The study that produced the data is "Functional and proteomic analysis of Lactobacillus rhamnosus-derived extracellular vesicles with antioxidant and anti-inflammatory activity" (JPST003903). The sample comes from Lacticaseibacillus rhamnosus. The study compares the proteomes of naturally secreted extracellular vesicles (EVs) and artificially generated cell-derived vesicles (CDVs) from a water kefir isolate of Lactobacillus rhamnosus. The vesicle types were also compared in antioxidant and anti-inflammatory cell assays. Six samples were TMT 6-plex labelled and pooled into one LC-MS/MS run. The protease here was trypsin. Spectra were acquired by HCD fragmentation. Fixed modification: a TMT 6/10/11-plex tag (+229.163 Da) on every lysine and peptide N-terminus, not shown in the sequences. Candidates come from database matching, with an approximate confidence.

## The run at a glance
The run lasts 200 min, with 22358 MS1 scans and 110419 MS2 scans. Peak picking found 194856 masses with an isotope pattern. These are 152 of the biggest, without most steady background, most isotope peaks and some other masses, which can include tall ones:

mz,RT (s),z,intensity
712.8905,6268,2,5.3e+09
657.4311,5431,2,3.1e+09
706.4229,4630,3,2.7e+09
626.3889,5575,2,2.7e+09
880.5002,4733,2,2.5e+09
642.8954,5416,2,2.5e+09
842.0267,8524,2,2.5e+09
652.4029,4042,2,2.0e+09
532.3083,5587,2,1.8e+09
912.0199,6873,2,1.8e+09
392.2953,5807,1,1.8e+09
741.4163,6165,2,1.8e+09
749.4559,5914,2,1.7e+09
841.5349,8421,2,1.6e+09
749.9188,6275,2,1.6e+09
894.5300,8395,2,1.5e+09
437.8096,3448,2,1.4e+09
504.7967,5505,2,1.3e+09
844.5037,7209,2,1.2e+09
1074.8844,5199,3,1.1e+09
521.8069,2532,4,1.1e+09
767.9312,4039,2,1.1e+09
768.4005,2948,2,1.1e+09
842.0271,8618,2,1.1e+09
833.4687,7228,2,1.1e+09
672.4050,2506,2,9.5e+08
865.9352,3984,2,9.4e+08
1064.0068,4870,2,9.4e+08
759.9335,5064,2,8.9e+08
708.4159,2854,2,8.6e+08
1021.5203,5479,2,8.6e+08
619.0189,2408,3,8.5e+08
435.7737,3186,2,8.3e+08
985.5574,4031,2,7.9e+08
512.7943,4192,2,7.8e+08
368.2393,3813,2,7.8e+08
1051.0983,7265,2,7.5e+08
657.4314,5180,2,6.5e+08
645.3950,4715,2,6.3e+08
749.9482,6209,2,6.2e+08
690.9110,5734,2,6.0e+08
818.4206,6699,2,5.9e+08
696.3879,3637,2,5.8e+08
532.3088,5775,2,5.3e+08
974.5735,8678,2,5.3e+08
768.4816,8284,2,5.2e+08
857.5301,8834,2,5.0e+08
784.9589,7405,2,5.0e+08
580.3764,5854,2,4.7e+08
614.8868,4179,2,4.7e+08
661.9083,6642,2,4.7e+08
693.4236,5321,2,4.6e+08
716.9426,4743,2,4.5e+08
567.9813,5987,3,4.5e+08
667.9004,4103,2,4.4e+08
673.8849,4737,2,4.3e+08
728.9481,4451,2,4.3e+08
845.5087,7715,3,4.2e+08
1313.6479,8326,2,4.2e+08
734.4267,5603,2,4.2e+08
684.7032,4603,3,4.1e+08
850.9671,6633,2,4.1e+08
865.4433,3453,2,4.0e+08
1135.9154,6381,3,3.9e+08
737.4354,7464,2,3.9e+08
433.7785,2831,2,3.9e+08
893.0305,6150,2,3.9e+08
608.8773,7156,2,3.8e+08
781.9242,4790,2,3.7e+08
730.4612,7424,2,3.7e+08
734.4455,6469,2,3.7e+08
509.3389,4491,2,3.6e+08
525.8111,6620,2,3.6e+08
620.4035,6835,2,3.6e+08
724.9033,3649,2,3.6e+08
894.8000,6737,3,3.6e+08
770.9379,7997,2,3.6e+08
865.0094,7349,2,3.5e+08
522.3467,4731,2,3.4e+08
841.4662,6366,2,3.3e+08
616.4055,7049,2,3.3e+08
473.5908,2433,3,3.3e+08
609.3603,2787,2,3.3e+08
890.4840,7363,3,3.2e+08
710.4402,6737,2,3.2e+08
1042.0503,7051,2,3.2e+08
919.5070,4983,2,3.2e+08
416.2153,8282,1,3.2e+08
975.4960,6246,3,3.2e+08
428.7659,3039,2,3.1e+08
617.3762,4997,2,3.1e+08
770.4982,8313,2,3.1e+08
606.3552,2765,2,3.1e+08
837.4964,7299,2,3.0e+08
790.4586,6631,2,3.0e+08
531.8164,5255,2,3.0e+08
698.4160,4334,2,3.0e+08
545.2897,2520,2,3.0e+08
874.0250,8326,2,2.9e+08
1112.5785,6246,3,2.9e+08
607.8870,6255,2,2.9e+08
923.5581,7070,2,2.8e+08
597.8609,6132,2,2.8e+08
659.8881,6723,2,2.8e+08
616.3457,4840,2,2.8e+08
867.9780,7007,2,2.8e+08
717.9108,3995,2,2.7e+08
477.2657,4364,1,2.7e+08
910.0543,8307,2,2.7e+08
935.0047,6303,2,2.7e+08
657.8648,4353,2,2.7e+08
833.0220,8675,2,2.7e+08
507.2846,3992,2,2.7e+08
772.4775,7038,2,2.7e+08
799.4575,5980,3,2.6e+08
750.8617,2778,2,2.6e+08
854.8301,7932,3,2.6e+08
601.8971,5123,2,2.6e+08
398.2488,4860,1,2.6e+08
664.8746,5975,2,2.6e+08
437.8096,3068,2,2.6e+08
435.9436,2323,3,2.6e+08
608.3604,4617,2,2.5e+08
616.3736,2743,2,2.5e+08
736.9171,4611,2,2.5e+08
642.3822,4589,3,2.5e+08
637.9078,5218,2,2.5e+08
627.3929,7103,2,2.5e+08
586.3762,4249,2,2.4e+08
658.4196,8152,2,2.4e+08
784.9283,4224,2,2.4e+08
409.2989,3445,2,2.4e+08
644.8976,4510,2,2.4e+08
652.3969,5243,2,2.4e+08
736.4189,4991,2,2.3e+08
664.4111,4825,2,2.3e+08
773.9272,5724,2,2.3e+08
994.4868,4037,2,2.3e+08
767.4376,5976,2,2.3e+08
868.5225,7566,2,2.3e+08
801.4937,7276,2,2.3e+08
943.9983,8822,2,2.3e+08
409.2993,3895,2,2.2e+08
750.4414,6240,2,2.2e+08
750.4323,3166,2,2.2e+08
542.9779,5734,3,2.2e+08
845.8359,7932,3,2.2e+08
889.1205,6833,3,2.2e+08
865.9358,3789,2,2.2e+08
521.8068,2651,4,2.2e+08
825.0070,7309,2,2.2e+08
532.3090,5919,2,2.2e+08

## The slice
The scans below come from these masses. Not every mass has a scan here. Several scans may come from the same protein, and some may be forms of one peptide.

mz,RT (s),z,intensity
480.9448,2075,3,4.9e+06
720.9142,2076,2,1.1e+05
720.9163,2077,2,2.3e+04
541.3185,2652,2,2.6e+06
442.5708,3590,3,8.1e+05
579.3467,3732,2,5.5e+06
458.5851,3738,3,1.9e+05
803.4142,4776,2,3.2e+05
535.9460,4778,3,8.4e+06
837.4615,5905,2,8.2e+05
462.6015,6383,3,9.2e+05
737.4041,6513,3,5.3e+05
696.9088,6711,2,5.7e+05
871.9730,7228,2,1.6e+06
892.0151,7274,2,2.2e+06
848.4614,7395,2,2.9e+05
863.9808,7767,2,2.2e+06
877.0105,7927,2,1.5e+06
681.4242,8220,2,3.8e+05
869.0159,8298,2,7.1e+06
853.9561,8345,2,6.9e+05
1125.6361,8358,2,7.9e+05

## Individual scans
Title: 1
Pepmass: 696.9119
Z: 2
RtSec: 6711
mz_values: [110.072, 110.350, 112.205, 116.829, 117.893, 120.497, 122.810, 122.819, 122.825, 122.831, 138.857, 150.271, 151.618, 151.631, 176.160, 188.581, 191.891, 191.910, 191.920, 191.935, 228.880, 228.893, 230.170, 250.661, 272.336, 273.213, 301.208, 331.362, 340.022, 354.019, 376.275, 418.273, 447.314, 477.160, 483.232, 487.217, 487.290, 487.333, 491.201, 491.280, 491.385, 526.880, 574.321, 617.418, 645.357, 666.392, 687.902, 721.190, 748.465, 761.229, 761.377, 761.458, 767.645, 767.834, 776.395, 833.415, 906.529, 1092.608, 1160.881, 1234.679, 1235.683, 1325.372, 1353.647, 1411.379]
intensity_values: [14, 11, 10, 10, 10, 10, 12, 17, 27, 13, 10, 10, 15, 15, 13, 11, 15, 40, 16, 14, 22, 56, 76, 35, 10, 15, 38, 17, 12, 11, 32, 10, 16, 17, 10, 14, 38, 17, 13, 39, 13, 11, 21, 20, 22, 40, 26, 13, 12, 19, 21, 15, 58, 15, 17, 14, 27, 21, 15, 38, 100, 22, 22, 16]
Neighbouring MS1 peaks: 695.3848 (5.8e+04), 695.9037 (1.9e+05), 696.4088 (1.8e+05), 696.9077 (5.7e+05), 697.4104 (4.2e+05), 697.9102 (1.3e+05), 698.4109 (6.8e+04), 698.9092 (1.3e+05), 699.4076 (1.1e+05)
Suggested sequence: AWSAMGLAK (99%)
Interpreted peaks:
y_1 376.275
y_2 447.314
y_4 617.418
y_5 748.465
y_7 906.529
y_8 1092.608
b_1 301.208
b_2 487.290
b_3 574.321
b_4 645.357
b_5 776.395
b_6 833.415
a_1 273.213
precursor-H2O 2+ 687.902
tag ion 230.170

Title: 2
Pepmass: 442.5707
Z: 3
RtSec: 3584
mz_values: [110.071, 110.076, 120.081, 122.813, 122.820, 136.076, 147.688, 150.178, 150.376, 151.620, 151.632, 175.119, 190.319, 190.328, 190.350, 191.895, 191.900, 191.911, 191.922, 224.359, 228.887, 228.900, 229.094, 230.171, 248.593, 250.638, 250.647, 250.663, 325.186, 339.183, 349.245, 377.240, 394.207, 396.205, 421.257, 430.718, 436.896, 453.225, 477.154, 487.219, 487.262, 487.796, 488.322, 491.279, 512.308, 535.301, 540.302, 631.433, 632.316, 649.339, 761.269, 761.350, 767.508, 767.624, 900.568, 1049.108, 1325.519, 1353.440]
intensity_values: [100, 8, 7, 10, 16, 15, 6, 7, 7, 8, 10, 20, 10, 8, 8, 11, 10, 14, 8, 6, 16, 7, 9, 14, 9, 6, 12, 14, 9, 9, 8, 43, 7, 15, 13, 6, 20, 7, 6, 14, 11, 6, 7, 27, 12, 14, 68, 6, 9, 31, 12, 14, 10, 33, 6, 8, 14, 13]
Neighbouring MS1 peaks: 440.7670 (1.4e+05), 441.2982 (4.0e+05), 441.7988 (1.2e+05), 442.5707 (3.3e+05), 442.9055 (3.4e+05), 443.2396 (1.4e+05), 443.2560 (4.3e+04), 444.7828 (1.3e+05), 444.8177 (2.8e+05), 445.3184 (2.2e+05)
Suggested sequence: FYHNNFVR (99%)
Interpreted peaks:
y_1 175.119
y_3 421.257
y_4 535.301
y_5 649.339
b_1 377.240
b_2 540.302
b_3 2+ 339.183
b_4 2+ 396.205
b_5 2+ 453.225
y_5-NH3 632.316
a_1 349.245
a_2 512.308
precursor-NH3 3+ 436.896
NN internal 229.094
imm(H) 110.071
imm(F) 120.081
imm(Y) 136.076
tag ion 230.171

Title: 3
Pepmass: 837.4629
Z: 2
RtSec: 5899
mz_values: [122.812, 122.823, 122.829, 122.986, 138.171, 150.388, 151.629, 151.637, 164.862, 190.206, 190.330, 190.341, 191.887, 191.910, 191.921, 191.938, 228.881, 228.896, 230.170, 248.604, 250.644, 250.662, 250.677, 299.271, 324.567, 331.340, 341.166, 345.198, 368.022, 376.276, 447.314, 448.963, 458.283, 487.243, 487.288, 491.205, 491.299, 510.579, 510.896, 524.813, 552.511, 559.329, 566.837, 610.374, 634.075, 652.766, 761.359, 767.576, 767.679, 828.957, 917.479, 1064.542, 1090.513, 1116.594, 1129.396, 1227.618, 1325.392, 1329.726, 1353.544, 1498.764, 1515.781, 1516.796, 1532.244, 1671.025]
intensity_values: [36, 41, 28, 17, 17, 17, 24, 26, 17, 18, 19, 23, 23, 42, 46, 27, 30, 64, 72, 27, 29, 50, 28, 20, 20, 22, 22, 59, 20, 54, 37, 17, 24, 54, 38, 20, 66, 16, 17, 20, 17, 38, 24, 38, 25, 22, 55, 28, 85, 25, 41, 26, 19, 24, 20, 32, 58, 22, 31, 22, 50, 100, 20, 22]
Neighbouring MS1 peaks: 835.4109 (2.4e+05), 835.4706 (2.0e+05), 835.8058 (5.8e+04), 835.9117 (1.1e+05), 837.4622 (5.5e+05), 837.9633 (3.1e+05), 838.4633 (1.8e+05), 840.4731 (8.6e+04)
Suggested sequence: DITTQEFYAK (99%)
Interpreted peaks:
y_1 376.276
y_2 447.314
y_3 610.374
y_9 1329.726
b_1 345.198
b_2 458.283
b_3 559.329
b_6 917.479
b_7 1064.542
b_8 1227.618
precursor-NH3 2+ 828.957
tag ion 230.170

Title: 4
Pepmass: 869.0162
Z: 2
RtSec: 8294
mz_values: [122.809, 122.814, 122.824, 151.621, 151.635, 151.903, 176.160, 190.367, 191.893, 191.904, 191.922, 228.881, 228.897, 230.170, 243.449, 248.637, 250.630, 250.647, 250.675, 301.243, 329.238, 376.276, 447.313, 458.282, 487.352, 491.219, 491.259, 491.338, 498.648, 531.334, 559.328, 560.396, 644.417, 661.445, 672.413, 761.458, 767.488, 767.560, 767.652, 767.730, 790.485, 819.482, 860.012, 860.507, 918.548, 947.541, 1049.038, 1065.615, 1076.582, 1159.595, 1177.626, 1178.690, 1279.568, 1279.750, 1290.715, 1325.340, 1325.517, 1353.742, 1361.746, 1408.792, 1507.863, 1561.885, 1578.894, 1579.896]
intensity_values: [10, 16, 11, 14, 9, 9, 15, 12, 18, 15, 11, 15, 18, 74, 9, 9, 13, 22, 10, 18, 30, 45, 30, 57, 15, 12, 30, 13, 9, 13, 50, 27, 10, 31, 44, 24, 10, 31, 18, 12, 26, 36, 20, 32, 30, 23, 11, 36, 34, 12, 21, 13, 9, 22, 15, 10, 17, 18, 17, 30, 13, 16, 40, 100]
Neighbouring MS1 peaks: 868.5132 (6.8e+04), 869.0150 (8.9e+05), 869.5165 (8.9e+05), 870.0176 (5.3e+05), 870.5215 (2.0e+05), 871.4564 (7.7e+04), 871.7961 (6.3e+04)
Suggested sequence: VETLFQETLAK (99%)
Interpreted peaks:
y_1 376.276
y_2 447.313
y_3 560.396
y_4 661.445
y_5 790.485
y_6 918.548
y_7 1065.615
y_8 1178.690
y_9 1279.750
y_10 1408.792
b_1 329.238
b_2 458.282
b_3 559.328
b_4 672.413
b_5 819.482
b_6 947.541
b_7 1076.582
b_8 1177.626
b_9 1290.715
b_10 1361.746
y_4-NH3 644.417
a_1 301.243
a_3 531.334
precursor-H2O 2+ 860.012
precursor-NH3 2+ 860.507
tag ion 230.170

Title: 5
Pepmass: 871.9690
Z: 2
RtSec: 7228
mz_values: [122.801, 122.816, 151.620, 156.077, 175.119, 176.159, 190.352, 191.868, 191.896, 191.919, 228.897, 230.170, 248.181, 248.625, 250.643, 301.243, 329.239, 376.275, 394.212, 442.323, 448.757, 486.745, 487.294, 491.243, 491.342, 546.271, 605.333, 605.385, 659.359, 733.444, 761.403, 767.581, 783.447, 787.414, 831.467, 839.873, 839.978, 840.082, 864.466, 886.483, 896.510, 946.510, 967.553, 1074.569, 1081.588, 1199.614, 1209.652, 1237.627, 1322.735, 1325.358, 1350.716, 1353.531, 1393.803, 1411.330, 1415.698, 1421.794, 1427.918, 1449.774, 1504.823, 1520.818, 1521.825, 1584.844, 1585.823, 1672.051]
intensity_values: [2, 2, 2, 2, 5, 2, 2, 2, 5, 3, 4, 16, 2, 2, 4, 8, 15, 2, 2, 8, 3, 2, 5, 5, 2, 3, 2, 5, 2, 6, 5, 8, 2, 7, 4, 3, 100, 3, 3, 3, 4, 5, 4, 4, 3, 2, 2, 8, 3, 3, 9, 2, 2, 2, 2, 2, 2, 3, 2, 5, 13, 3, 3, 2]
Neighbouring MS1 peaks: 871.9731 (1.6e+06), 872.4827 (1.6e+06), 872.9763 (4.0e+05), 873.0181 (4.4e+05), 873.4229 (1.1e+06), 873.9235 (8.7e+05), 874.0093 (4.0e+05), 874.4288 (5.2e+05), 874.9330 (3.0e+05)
Suggested sequence: VIYQYANQLVM(ox)R (90%)
Interpreted peaks:
y_1 175.119
b_1 329.239
b_2 442.323
b_3 605.385
b_4 733.444
b_5 896.510
b_6 967.553
b_7 1081.588
b_8 1209.652
b_9 1322.735
b_10 1421.794
y_7-CH4SO 783.447
y_8-CH4SO 946.510
y_9-CH4SO 1074.569
y_10-CH4SO 1237.627
y_11-CH4SO 1350.716
a_1 301.243
a_10 1393.803
precursor-CH4SO 2+ 839.978
tag ion 230.170

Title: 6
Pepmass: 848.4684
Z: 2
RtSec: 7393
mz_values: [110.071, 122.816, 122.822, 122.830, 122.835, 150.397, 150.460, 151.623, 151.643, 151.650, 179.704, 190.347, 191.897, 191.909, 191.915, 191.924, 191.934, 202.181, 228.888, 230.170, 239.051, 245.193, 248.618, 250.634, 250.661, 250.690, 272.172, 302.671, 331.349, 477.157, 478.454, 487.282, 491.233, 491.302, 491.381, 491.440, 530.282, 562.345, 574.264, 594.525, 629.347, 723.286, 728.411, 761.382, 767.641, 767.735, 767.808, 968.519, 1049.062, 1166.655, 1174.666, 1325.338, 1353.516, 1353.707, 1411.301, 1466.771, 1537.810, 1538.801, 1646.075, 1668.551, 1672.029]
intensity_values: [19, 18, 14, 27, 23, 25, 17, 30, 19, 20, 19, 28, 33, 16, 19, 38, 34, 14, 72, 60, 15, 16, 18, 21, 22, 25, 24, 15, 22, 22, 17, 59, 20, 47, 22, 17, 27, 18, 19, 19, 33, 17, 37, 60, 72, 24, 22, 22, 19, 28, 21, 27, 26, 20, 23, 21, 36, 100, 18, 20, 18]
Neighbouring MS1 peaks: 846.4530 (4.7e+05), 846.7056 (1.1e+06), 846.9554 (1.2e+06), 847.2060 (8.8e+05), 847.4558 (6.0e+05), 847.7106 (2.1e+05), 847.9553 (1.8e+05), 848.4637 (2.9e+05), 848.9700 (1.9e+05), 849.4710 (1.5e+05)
Suggested sequence: GNEVVISFVYSPR (90%)
Interpreted peaks:
y_2 272.172
y_8 968.519
y_10 1166.655
b_3 530.282
b_4 629.347
b_5 728.411
b_9 1174.666
tag ion 230.170

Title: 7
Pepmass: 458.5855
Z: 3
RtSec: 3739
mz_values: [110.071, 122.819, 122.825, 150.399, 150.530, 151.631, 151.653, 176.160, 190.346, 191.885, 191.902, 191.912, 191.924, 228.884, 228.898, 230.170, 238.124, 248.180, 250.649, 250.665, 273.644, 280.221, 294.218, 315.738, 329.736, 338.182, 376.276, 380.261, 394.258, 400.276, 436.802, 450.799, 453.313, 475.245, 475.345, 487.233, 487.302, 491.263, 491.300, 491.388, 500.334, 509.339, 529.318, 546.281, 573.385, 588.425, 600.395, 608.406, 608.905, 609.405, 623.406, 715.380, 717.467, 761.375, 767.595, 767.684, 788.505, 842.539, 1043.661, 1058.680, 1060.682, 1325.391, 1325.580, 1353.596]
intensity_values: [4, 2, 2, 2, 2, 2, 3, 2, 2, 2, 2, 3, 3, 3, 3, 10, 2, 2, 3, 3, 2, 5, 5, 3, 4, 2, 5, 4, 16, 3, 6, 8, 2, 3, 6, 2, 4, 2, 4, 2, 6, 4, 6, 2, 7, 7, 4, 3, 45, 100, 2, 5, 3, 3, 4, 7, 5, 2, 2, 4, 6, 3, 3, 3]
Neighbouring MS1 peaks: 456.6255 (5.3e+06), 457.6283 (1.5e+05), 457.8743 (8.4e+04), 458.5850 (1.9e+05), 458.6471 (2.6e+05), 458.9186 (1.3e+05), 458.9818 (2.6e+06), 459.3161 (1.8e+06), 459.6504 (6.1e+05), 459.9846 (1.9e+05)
Suggested sequence: GLEEGLAHYR (90%)
Interpreted peaks:
y_2 338.182
y_3 475.245
y_3 2+ 238.124
y_4 546.281
y_4 2+ 273.644
b_2 400.276
b_3 529.318
b_5 715.380
imm(H) 110.071
tag ion 230.170

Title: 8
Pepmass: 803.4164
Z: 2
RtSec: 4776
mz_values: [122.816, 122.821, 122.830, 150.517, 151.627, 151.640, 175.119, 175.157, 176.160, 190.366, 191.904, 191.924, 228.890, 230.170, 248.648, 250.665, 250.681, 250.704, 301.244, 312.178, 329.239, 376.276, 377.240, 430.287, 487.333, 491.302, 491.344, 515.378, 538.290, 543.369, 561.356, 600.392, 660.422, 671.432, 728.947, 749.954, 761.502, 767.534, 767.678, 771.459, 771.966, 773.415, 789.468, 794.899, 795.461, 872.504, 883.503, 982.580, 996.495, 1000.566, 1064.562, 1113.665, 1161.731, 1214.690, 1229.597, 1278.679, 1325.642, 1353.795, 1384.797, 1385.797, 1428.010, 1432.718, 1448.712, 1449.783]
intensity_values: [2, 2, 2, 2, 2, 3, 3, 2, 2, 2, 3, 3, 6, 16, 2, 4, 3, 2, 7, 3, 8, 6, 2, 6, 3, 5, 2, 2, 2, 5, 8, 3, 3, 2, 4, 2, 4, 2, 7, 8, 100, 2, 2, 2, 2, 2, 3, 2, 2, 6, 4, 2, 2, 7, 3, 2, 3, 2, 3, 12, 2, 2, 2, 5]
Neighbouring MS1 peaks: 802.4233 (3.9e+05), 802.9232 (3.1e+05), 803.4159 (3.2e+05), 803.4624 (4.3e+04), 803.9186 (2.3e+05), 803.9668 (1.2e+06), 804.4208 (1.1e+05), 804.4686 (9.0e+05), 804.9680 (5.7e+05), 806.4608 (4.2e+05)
Suggested sequence: FFSPNTEIEHR (90%)
Interpreted peaks:
y_1 175.119
y_2 312.178
y_10 1229.597
b_1 377.240
precursor-NH3 2+ 794.899
tag ion 230.170

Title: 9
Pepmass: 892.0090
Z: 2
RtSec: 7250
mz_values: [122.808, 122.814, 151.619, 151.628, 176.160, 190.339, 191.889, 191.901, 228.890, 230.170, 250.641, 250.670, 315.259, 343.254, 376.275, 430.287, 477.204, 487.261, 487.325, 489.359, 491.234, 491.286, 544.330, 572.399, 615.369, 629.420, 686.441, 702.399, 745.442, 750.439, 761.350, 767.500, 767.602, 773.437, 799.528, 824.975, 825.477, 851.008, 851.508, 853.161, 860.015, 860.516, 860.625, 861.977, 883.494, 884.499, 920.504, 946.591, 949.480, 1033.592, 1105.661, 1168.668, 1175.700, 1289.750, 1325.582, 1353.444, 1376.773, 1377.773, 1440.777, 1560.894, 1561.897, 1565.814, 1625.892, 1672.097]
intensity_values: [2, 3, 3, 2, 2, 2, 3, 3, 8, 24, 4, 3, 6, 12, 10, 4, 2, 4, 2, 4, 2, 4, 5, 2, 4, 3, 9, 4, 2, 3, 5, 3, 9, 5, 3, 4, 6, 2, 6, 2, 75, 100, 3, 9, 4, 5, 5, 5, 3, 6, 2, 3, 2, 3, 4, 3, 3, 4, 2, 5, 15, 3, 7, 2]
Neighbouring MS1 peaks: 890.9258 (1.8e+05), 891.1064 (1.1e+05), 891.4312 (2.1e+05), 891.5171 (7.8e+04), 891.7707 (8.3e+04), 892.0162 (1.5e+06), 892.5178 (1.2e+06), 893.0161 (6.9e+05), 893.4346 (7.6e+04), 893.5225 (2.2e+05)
Suggested sequence: LSNASAFIGGM(ox)LK (90%)
Interpreted peaks:
y_1 376.275
y_2 489.359
y_5 750.439
y_9 1168.668
y_12 1440.777
b_1 343.254
b_2 430.287
b_3 544.330
b_4 615.369
b_5 702.399
b_6 773.437
b_7 920.504
b_8 1033.592
y_3-CH4SO 572.399
y_4-CH4SO 629.420
y_5-CH4SO 686.441
y_6-CH4SO 799.528
y_7-CH4SO 946.591
y_10-CH4SO 1175.700
y_11-CH4SO 1289.750
y_12-CH4SO 1376.773
a_1 315.259
a_6 745.442
precursor-CH4SO 2+ 860.015
precursor-NH3 2+ 883.494
tag ion 230.170
precursor-CH4SO 2+ 13C 860.516
y_12-CH4SO 13C 1377.773

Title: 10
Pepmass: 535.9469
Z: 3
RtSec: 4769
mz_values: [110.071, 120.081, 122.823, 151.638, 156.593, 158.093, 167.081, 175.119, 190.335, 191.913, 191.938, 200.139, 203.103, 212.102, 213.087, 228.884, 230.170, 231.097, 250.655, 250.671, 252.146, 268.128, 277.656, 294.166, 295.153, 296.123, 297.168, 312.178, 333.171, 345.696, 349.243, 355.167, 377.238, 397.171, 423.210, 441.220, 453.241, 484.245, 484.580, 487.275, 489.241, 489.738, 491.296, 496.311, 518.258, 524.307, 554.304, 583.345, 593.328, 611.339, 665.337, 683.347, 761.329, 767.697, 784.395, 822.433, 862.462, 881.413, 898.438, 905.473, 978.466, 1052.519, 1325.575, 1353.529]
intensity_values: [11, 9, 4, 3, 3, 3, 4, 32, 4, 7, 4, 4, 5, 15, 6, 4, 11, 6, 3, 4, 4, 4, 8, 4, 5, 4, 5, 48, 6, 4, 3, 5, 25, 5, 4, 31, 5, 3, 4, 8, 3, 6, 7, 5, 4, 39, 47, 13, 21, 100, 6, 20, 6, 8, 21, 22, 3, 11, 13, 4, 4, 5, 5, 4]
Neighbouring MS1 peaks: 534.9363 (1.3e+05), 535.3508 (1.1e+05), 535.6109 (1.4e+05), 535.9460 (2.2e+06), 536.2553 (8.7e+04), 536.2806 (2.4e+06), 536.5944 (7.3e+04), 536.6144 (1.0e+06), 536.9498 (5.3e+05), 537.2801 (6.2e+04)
Same neutral mass as scan 8, at another charge and at about the same time. The peaks in common include scan 8's b_1, y_1 and y_2.
Suggested sequence: FFSPNTEIEHR (99%)
Interpreted peaks:
y_1 175.119
y_2 312.178
y_2 2+ 156.593
y_3 441.220
y_4 554.304
y_4 2+ 277.656
y_5 683.347
y_6 784.395
y_7 898.438
b_1 377.238
b_2 524.307
b_3 611.339
b_5 822.433
b_7 1052.519
y_1-NH3 158.093
y_2-H2O 294.166
y_2-NH3 295.153
y_3-H2O 423.210
y_5-H2O 665.337
y_5-H2O 2+ 333.171
y_7-NH3 881.413
y_8-NH3 978.466
y_8-H2O 2+ 489.241
y_8-NH3 2+ 489.738
b_3-H2O 593.328
b_6-H2O 905.473
a_1 349.243
a_2 496.311
a_3 583.345
TE-CO internal 203.103
PN internal 212.102
TE-H2O internal 213.087
TE internal 231.097
imm(H) 110.071
imm(F) 120.081
tag ion 230.170

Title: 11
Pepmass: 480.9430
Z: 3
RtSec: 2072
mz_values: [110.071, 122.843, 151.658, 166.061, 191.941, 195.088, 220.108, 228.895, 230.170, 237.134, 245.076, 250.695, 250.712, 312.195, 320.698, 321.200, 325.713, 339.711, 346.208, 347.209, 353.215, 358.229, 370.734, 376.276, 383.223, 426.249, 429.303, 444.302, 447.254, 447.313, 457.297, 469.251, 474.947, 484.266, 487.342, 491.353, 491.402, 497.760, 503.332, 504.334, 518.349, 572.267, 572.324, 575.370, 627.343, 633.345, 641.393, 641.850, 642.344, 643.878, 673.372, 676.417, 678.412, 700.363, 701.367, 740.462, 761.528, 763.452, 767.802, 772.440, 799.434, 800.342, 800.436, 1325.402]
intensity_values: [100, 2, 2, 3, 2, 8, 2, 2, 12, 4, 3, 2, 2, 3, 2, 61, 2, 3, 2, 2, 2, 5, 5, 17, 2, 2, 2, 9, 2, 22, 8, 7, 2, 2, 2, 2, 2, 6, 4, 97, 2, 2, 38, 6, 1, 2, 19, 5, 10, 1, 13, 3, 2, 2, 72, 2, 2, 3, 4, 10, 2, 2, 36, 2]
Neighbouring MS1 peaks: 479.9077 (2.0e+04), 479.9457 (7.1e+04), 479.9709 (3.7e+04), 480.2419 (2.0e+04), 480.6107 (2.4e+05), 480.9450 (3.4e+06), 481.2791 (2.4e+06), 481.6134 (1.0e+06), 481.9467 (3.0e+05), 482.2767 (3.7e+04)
Suggested sequence: GAVDEVHGAK (90%)
Interpreted peaks:
y_1 376.276
y_2 447.313
y_3 504.334
y_4 641.393
y_4 2+ 321.200
y_5 740.462
y_5 2+ 370.734
b_2 358.229
b_3 457.297
b_4 572.324
b_5 701.367
b_6 800.436
b_7 2+ 469.251
b_8 2+ 497.760
y_6-H2O 2+ 426.249
a_3 429.303
a_5 673.372
a_6 772.440
HG internal 195.088
VH internal 237.134
DE internal 245.076
imm(H) 110.071
tag ion 230.170

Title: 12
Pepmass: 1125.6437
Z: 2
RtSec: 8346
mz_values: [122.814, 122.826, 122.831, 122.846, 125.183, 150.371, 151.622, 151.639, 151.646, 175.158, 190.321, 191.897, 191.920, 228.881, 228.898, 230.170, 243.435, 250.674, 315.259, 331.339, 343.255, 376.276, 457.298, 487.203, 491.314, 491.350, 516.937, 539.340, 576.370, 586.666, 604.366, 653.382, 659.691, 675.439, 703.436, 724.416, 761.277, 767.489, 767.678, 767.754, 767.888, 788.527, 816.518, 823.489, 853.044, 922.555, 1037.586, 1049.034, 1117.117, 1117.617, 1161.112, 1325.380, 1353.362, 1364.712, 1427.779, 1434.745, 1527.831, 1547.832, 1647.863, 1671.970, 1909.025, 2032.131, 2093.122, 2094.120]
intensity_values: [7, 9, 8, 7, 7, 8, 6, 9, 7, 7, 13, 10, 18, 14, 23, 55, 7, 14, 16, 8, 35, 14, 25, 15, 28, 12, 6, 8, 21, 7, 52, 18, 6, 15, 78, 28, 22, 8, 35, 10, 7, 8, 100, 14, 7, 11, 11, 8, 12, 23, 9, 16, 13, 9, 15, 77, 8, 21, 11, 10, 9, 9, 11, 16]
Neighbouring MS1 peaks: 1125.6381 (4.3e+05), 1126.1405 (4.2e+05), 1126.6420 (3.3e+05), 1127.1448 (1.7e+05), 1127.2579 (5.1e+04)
Suggested sequence: INFVLPGNEDVVAGGYK (90%)
Interpreted peaks:
y_1 376.276
y_2 539.340
y_4 653.382
y_5 724.416
y_6 823.489
y_7 922.555
y_8 1037.586
y_12 1434.745
y_13 1547.832
b_1 343.255
b_2 457.298
b_3 604.366
b_4 703.436
b_5 816.518
b_11 1427.779
a_1 315.259
a_3 576.370
a_4 675.439
a_5 788.527
precursor-NH3 2+ 1117.117
tag ion 230.170
precursor-NH3 2+ 13C 1117.617

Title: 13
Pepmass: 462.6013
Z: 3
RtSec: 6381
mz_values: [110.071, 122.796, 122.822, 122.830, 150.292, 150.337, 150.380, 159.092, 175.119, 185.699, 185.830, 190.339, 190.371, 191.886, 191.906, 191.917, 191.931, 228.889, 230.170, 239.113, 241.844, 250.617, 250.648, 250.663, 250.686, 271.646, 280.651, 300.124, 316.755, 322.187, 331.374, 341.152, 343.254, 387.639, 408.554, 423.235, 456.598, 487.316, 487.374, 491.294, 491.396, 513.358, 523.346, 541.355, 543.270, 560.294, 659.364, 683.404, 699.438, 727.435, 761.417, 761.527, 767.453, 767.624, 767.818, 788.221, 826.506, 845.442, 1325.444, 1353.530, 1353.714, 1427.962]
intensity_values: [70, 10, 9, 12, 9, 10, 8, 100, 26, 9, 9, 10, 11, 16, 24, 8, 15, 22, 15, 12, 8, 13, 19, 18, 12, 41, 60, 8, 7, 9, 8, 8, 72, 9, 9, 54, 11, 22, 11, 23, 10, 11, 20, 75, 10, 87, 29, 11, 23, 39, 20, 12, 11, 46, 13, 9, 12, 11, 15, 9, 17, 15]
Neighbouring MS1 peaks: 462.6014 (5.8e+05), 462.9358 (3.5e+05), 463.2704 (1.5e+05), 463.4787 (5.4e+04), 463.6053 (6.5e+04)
Suggested sequence: LPTWVHTFR (99%)
Interpreted peaks:
y_1 175.119
y_2 322.187
y_3 423.235
y_4 560.294
y_4 2+ 280.651
y_5 659.364
y_6 845.442
b_1 343.254
b_3 541.355
b_4 727.435
b_5 826.506
y_4-NH3 543.270
y_4-H2O 2+ 271.646
b_3-H2O 523.346
a_3 513.358
a_4 699.438
precursor-H2O 3+ 456.598
HT internal 239.113
imm(H) 110.071
imm(W) 159.092
tag ion 230.170

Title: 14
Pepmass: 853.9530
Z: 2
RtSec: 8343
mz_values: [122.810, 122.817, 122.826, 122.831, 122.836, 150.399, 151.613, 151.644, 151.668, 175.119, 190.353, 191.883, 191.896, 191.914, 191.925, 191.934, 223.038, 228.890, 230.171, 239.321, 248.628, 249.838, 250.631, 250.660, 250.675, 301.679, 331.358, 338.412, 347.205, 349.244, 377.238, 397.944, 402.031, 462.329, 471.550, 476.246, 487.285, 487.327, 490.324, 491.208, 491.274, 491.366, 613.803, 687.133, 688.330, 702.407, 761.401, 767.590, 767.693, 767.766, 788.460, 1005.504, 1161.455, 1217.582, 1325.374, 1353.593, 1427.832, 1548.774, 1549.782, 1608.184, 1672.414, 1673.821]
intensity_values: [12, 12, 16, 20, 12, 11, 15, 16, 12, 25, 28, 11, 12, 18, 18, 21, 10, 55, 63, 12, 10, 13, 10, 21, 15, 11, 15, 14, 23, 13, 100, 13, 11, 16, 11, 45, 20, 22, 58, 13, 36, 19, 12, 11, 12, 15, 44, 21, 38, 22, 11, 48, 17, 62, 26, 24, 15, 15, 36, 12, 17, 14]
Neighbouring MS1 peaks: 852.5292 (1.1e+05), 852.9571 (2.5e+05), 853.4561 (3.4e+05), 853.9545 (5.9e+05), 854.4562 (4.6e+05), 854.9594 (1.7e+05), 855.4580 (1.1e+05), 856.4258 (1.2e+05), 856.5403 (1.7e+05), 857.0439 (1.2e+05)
Suggested sequence: FIPDGIFPDETAR (99%)
Interpreted peaks:
y_1 175.119
y_3 347.205
y_4 476.246
y_6 688.330
y_9 1005.504
y_11 1217.582
b_1 377.238
b_2 490.324
b_4 702.407
a_1 349.244
a_2 462.329
tag ion 230.171

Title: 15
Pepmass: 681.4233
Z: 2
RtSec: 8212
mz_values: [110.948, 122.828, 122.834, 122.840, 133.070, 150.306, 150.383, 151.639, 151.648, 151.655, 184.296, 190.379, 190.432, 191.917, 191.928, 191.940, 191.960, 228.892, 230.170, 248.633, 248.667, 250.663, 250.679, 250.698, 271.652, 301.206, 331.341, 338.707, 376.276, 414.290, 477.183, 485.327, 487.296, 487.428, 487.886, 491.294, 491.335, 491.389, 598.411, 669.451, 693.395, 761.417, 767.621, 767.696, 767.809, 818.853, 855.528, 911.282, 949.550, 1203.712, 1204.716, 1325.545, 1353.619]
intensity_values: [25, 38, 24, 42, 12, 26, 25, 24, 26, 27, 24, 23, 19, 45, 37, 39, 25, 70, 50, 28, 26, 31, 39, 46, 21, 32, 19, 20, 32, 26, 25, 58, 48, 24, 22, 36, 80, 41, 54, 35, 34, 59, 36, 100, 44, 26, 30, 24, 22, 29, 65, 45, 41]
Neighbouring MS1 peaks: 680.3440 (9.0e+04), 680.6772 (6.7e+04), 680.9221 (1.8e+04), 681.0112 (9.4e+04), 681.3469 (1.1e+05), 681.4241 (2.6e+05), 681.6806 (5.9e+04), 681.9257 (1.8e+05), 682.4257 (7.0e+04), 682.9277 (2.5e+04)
Suggested sequence: AIALAWMK (99%)
Interpreted peaks:
y_1 376.276
y_3 693.395
b_1 301.206
b_2 414.290
b_3 485.327
b_4 598.411
b_5 669.451
b_6 855.528
tag ion 230.170

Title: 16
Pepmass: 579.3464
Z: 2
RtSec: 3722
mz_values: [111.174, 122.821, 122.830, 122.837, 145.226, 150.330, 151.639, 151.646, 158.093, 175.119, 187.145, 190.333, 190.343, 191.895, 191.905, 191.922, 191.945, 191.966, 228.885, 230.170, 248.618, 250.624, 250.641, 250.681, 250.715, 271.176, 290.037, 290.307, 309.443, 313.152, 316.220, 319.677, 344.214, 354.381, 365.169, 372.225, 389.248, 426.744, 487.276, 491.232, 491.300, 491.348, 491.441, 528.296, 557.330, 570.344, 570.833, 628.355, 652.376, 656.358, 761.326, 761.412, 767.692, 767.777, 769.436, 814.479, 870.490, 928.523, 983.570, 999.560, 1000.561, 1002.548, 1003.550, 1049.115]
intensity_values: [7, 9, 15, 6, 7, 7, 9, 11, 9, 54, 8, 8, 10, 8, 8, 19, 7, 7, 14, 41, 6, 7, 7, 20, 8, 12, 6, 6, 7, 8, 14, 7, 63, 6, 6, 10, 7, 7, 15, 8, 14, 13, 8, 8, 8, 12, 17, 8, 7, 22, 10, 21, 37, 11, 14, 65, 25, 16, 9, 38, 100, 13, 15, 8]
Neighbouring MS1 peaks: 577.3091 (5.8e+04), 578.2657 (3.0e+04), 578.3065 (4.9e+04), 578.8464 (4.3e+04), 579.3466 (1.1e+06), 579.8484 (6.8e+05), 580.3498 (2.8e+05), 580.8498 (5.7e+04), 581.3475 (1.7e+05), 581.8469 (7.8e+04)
Suggested sequence: NPSQLTLR (70%)
Interpreted peaks:
y_1 175.119
y_3 389.248
y_7 814.479
b_1 344.214
b_3 528.296
b_4 656.358
b_5 769.436
b_6 870.490
b_7 983.570
y_1-NH3 158.093
y_2-NH3 271.176
y_3-NH3 372.225
a_1 316.220
precursor-H2O 2+ 570.344
precursor-NH3 2+ 570.833
PSQ internal 313.152
tag ion 230.170

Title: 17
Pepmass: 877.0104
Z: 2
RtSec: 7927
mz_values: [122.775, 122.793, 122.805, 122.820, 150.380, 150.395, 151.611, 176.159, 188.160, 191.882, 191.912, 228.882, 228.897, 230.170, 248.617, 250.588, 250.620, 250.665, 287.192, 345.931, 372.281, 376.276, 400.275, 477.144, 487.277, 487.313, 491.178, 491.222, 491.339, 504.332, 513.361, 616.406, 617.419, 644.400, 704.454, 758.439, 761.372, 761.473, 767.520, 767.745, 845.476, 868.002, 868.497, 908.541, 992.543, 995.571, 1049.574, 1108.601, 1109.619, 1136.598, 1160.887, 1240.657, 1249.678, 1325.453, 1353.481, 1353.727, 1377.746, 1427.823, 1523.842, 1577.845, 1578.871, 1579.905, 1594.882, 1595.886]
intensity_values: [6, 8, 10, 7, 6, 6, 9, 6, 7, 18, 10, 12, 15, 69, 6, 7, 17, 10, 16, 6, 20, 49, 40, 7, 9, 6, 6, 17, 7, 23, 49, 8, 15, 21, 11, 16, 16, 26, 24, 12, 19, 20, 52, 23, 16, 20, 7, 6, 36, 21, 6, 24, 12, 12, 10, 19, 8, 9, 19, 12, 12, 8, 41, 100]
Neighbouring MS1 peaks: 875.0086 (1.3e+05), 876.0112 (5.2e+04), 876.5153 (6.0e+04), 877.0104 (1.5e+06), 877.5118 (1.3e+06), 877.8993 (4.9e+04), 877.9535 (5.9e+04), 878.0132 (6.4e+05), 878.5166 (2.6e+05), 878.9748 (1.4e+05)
Suggested sequence: GLLMNSFGSLQK (99%)
Interpreted peaks:
y_1 376.276
y_2 504.332
y_3 617.419
y_4 704.454
y_5 761.473
y_6 908.541
y_7 995.571
y_8 1109.619
y_9 1240.657
b_1 287.192
b_2 400.275
b_3 513.361
b_4 644.400
b_5 758.439
b_6 845.476
b_7 992.543
b_8 1049.574
b_9 1136.598
b_10 1249.678
b_11 1377.746
y_2-NH3 487.313
a_2 372.281
a_4 616.406
a_9 1108.601
precursor-H2O 2+ 868.002
precursor-NH3 2+ 868.497
tag ion 230.170

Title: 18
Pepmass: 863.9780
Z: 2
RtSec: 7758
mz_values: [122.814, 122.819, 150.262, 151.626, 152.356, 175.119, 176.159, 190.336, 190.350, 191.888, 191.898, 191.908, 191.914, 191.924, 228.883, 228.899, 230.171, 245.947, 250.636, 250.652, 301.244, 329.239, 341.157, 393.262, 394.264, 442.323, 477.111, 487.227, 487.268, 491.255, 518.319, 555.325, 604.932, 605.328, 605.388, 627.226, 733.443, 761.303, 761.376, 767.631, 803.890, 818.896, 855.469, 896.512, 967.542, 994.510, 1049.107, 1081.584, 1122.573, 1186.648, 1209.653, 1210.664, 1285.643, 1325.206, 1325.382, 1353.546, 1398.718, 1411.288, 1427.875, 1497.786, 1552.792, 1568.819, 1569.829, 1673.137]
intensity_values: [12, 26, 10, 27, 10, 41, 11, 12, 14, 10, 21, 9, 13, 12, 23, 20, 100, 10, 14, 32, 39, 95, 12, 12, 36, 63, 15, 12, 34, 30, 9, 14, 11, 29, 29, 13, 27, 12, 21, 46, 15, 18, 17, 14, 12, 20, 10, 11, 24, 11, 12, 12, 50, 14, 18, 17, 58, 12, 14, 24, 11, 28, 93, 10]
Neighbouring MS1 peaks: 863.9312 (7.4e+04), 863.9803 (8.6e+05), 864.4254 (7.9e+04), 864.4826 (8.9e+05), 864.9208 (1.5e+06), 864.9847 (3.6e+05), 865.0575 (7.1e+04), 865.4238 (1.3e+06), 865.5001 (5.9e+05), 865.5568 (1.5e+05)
Against scan 5, the neutral mass is about 15.98 Da lighter. The peaks in common include scan 5's b_2, b_3, b_4, b_5, b_6, b_7, b_8 and y_1.
Suggested sequence: VIYQYANQLVMR (99%)
Interpreted peaks:
y_1 175.119
y_4 518.319
y_8 994.510
y_9 1122.573
y_10 1285.643
y_11 1398.718
b_1 329.239
b_2 442.323
b_3 605.388
b_4 733.443
b_5 896.512
b_6 967.542
b_7 1081.584
b_8 1209.653
a_1 301.244
precursor-NH3 2+ 855.469
tag ion 230.171
b_8 13C 1210.664

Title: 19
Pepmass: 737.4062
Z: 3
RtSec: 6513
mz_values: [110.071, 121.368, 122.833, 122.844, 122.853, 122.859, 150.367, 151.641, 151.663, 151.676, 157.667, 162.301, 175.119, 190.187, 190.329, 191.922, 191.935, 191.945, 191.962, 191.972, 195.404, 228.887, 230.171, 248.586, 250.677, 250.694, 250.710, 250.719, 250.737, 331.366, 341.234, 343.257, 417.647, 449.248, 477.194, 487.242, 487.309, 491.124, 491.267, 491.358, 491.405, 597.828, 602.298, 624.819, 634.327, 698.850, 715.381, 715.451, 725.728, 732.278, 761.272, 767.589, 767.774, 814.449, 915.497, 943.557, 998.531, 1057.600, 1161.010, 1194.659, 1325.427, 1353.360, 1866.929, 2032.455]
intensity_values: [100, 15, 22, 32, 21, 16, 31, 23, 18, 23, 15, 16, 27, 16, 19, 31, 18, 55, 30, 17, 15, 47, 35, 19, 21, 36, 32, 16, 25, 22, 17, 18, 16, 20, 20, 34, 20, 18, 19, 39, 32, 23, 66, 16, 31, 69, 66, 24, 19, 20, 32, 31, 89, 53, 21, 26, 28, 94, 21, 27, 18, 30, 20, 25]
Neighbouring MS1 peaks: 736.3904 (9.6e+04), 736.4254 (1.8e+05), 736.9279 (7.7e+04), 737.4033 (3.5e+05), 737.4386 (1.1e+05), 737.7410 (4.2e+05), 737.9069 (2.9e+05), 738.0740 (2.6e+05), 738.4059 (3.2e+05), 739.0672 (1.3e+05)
Suggested sequence: ADDALVTTHNEVQVLSLR (99%)
Interpreted peaks:
y_1 175.119
y_6 715.451
y_8 943.557
y_9 1057.600
y_10 1194.659
y_10 2+ 597.828
b_4 602.298
b_5 715.381
b_6 814.449
b_7 915.497
b_10 2+ 634.327
b_11 2+ 698.850
b_8-H2O 998.531
imm(H) 110.071
tag ion 230.171

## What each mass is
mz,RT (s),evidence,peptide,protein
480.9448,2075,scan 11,GAVDEVHGAK,DegV family protein (A0A171J8Z4)
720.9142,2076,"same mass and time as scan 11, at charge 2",GAVDEVHGAK,DegV family protein (A0A171J8Z4)
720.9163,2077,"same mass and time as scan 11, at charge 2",GAVDEVHGAK,DegV family protein (A0A171J8Z4)
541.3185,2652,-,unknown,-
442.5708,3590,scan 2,FYHNNFVR,welJ
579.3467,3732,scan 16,NPSQLTLR (uncertain),"welJ, if the peptide is right"
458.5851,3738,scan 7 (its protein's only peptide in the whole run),GLEEGLAHYR,WYL domain-containing protein (A0AB74I9Q9) (rests on one peptide)
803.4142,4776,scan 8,FFSPNTEIEHR,welJ
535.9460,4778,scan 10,FFSPNTEIEHR,welJ
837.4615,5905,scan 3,DITTQEFYAK,DegV family protein (A0A171J8Z4)
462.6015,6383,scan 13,LPTWVHTFR,welJ
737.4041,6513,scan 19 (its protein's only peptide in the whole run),ADDALVTTHNEVQVLSLR,Cardiolipin synthase (A0AAX0K2G1) (rests on one peptide)
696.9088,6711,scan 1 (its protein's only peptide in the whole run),AWSAMGLAK,Carboxymuconolactone decarboxylase family protein (A0AAP8LX52) (rests on one peptide)
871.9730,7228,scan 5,VIYQYANQLVM(ox)R,welJ
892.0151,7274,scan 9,LSNASAFIGGM(ox)LK,DegV family protein (A0A171J8Z4)
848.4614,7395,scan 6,GNEVVISFVYSPR,welJ
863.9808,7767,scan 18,VIYQYANQLVMR,welJ
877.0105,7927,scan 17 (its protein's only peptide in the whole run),GLLMNSFGSLQK,CPBP family intramembrane metalloprotease (A0AAP8J002) (rests on one peptide)
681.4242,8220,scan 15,AIALAWMK,DegV family protein (A0A171J8Z4)
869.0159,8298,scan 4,VETLFQETLAK,DegV family protein (A0A171J8Z4)
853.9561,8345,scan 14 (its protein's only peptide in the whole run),FIPDGIFPDETAR,Uncharacterized protein (A0A180CIU5) (rests on one peptide)
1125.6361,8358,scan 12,INFVLPGNEDVVAGGYK,welJ

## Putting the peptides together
- Scans 2, 5, 6, 8, 10, 12, 13 and 18: 6 peptides of WelJ (welJ, Q58Z37). These scans cover residues 3-52, 176-186 and 233-241 of its 358 residues. Scan 16 may belong here too.
- Scans 3, 4, 9, 11 and 15: 5 peptides of DegV family protein (BWR10_06940, A0A171J8Z4). These scans cover residues 42-51, 102-111, 173-185, 215-225 and 276-283 of its 288 residues.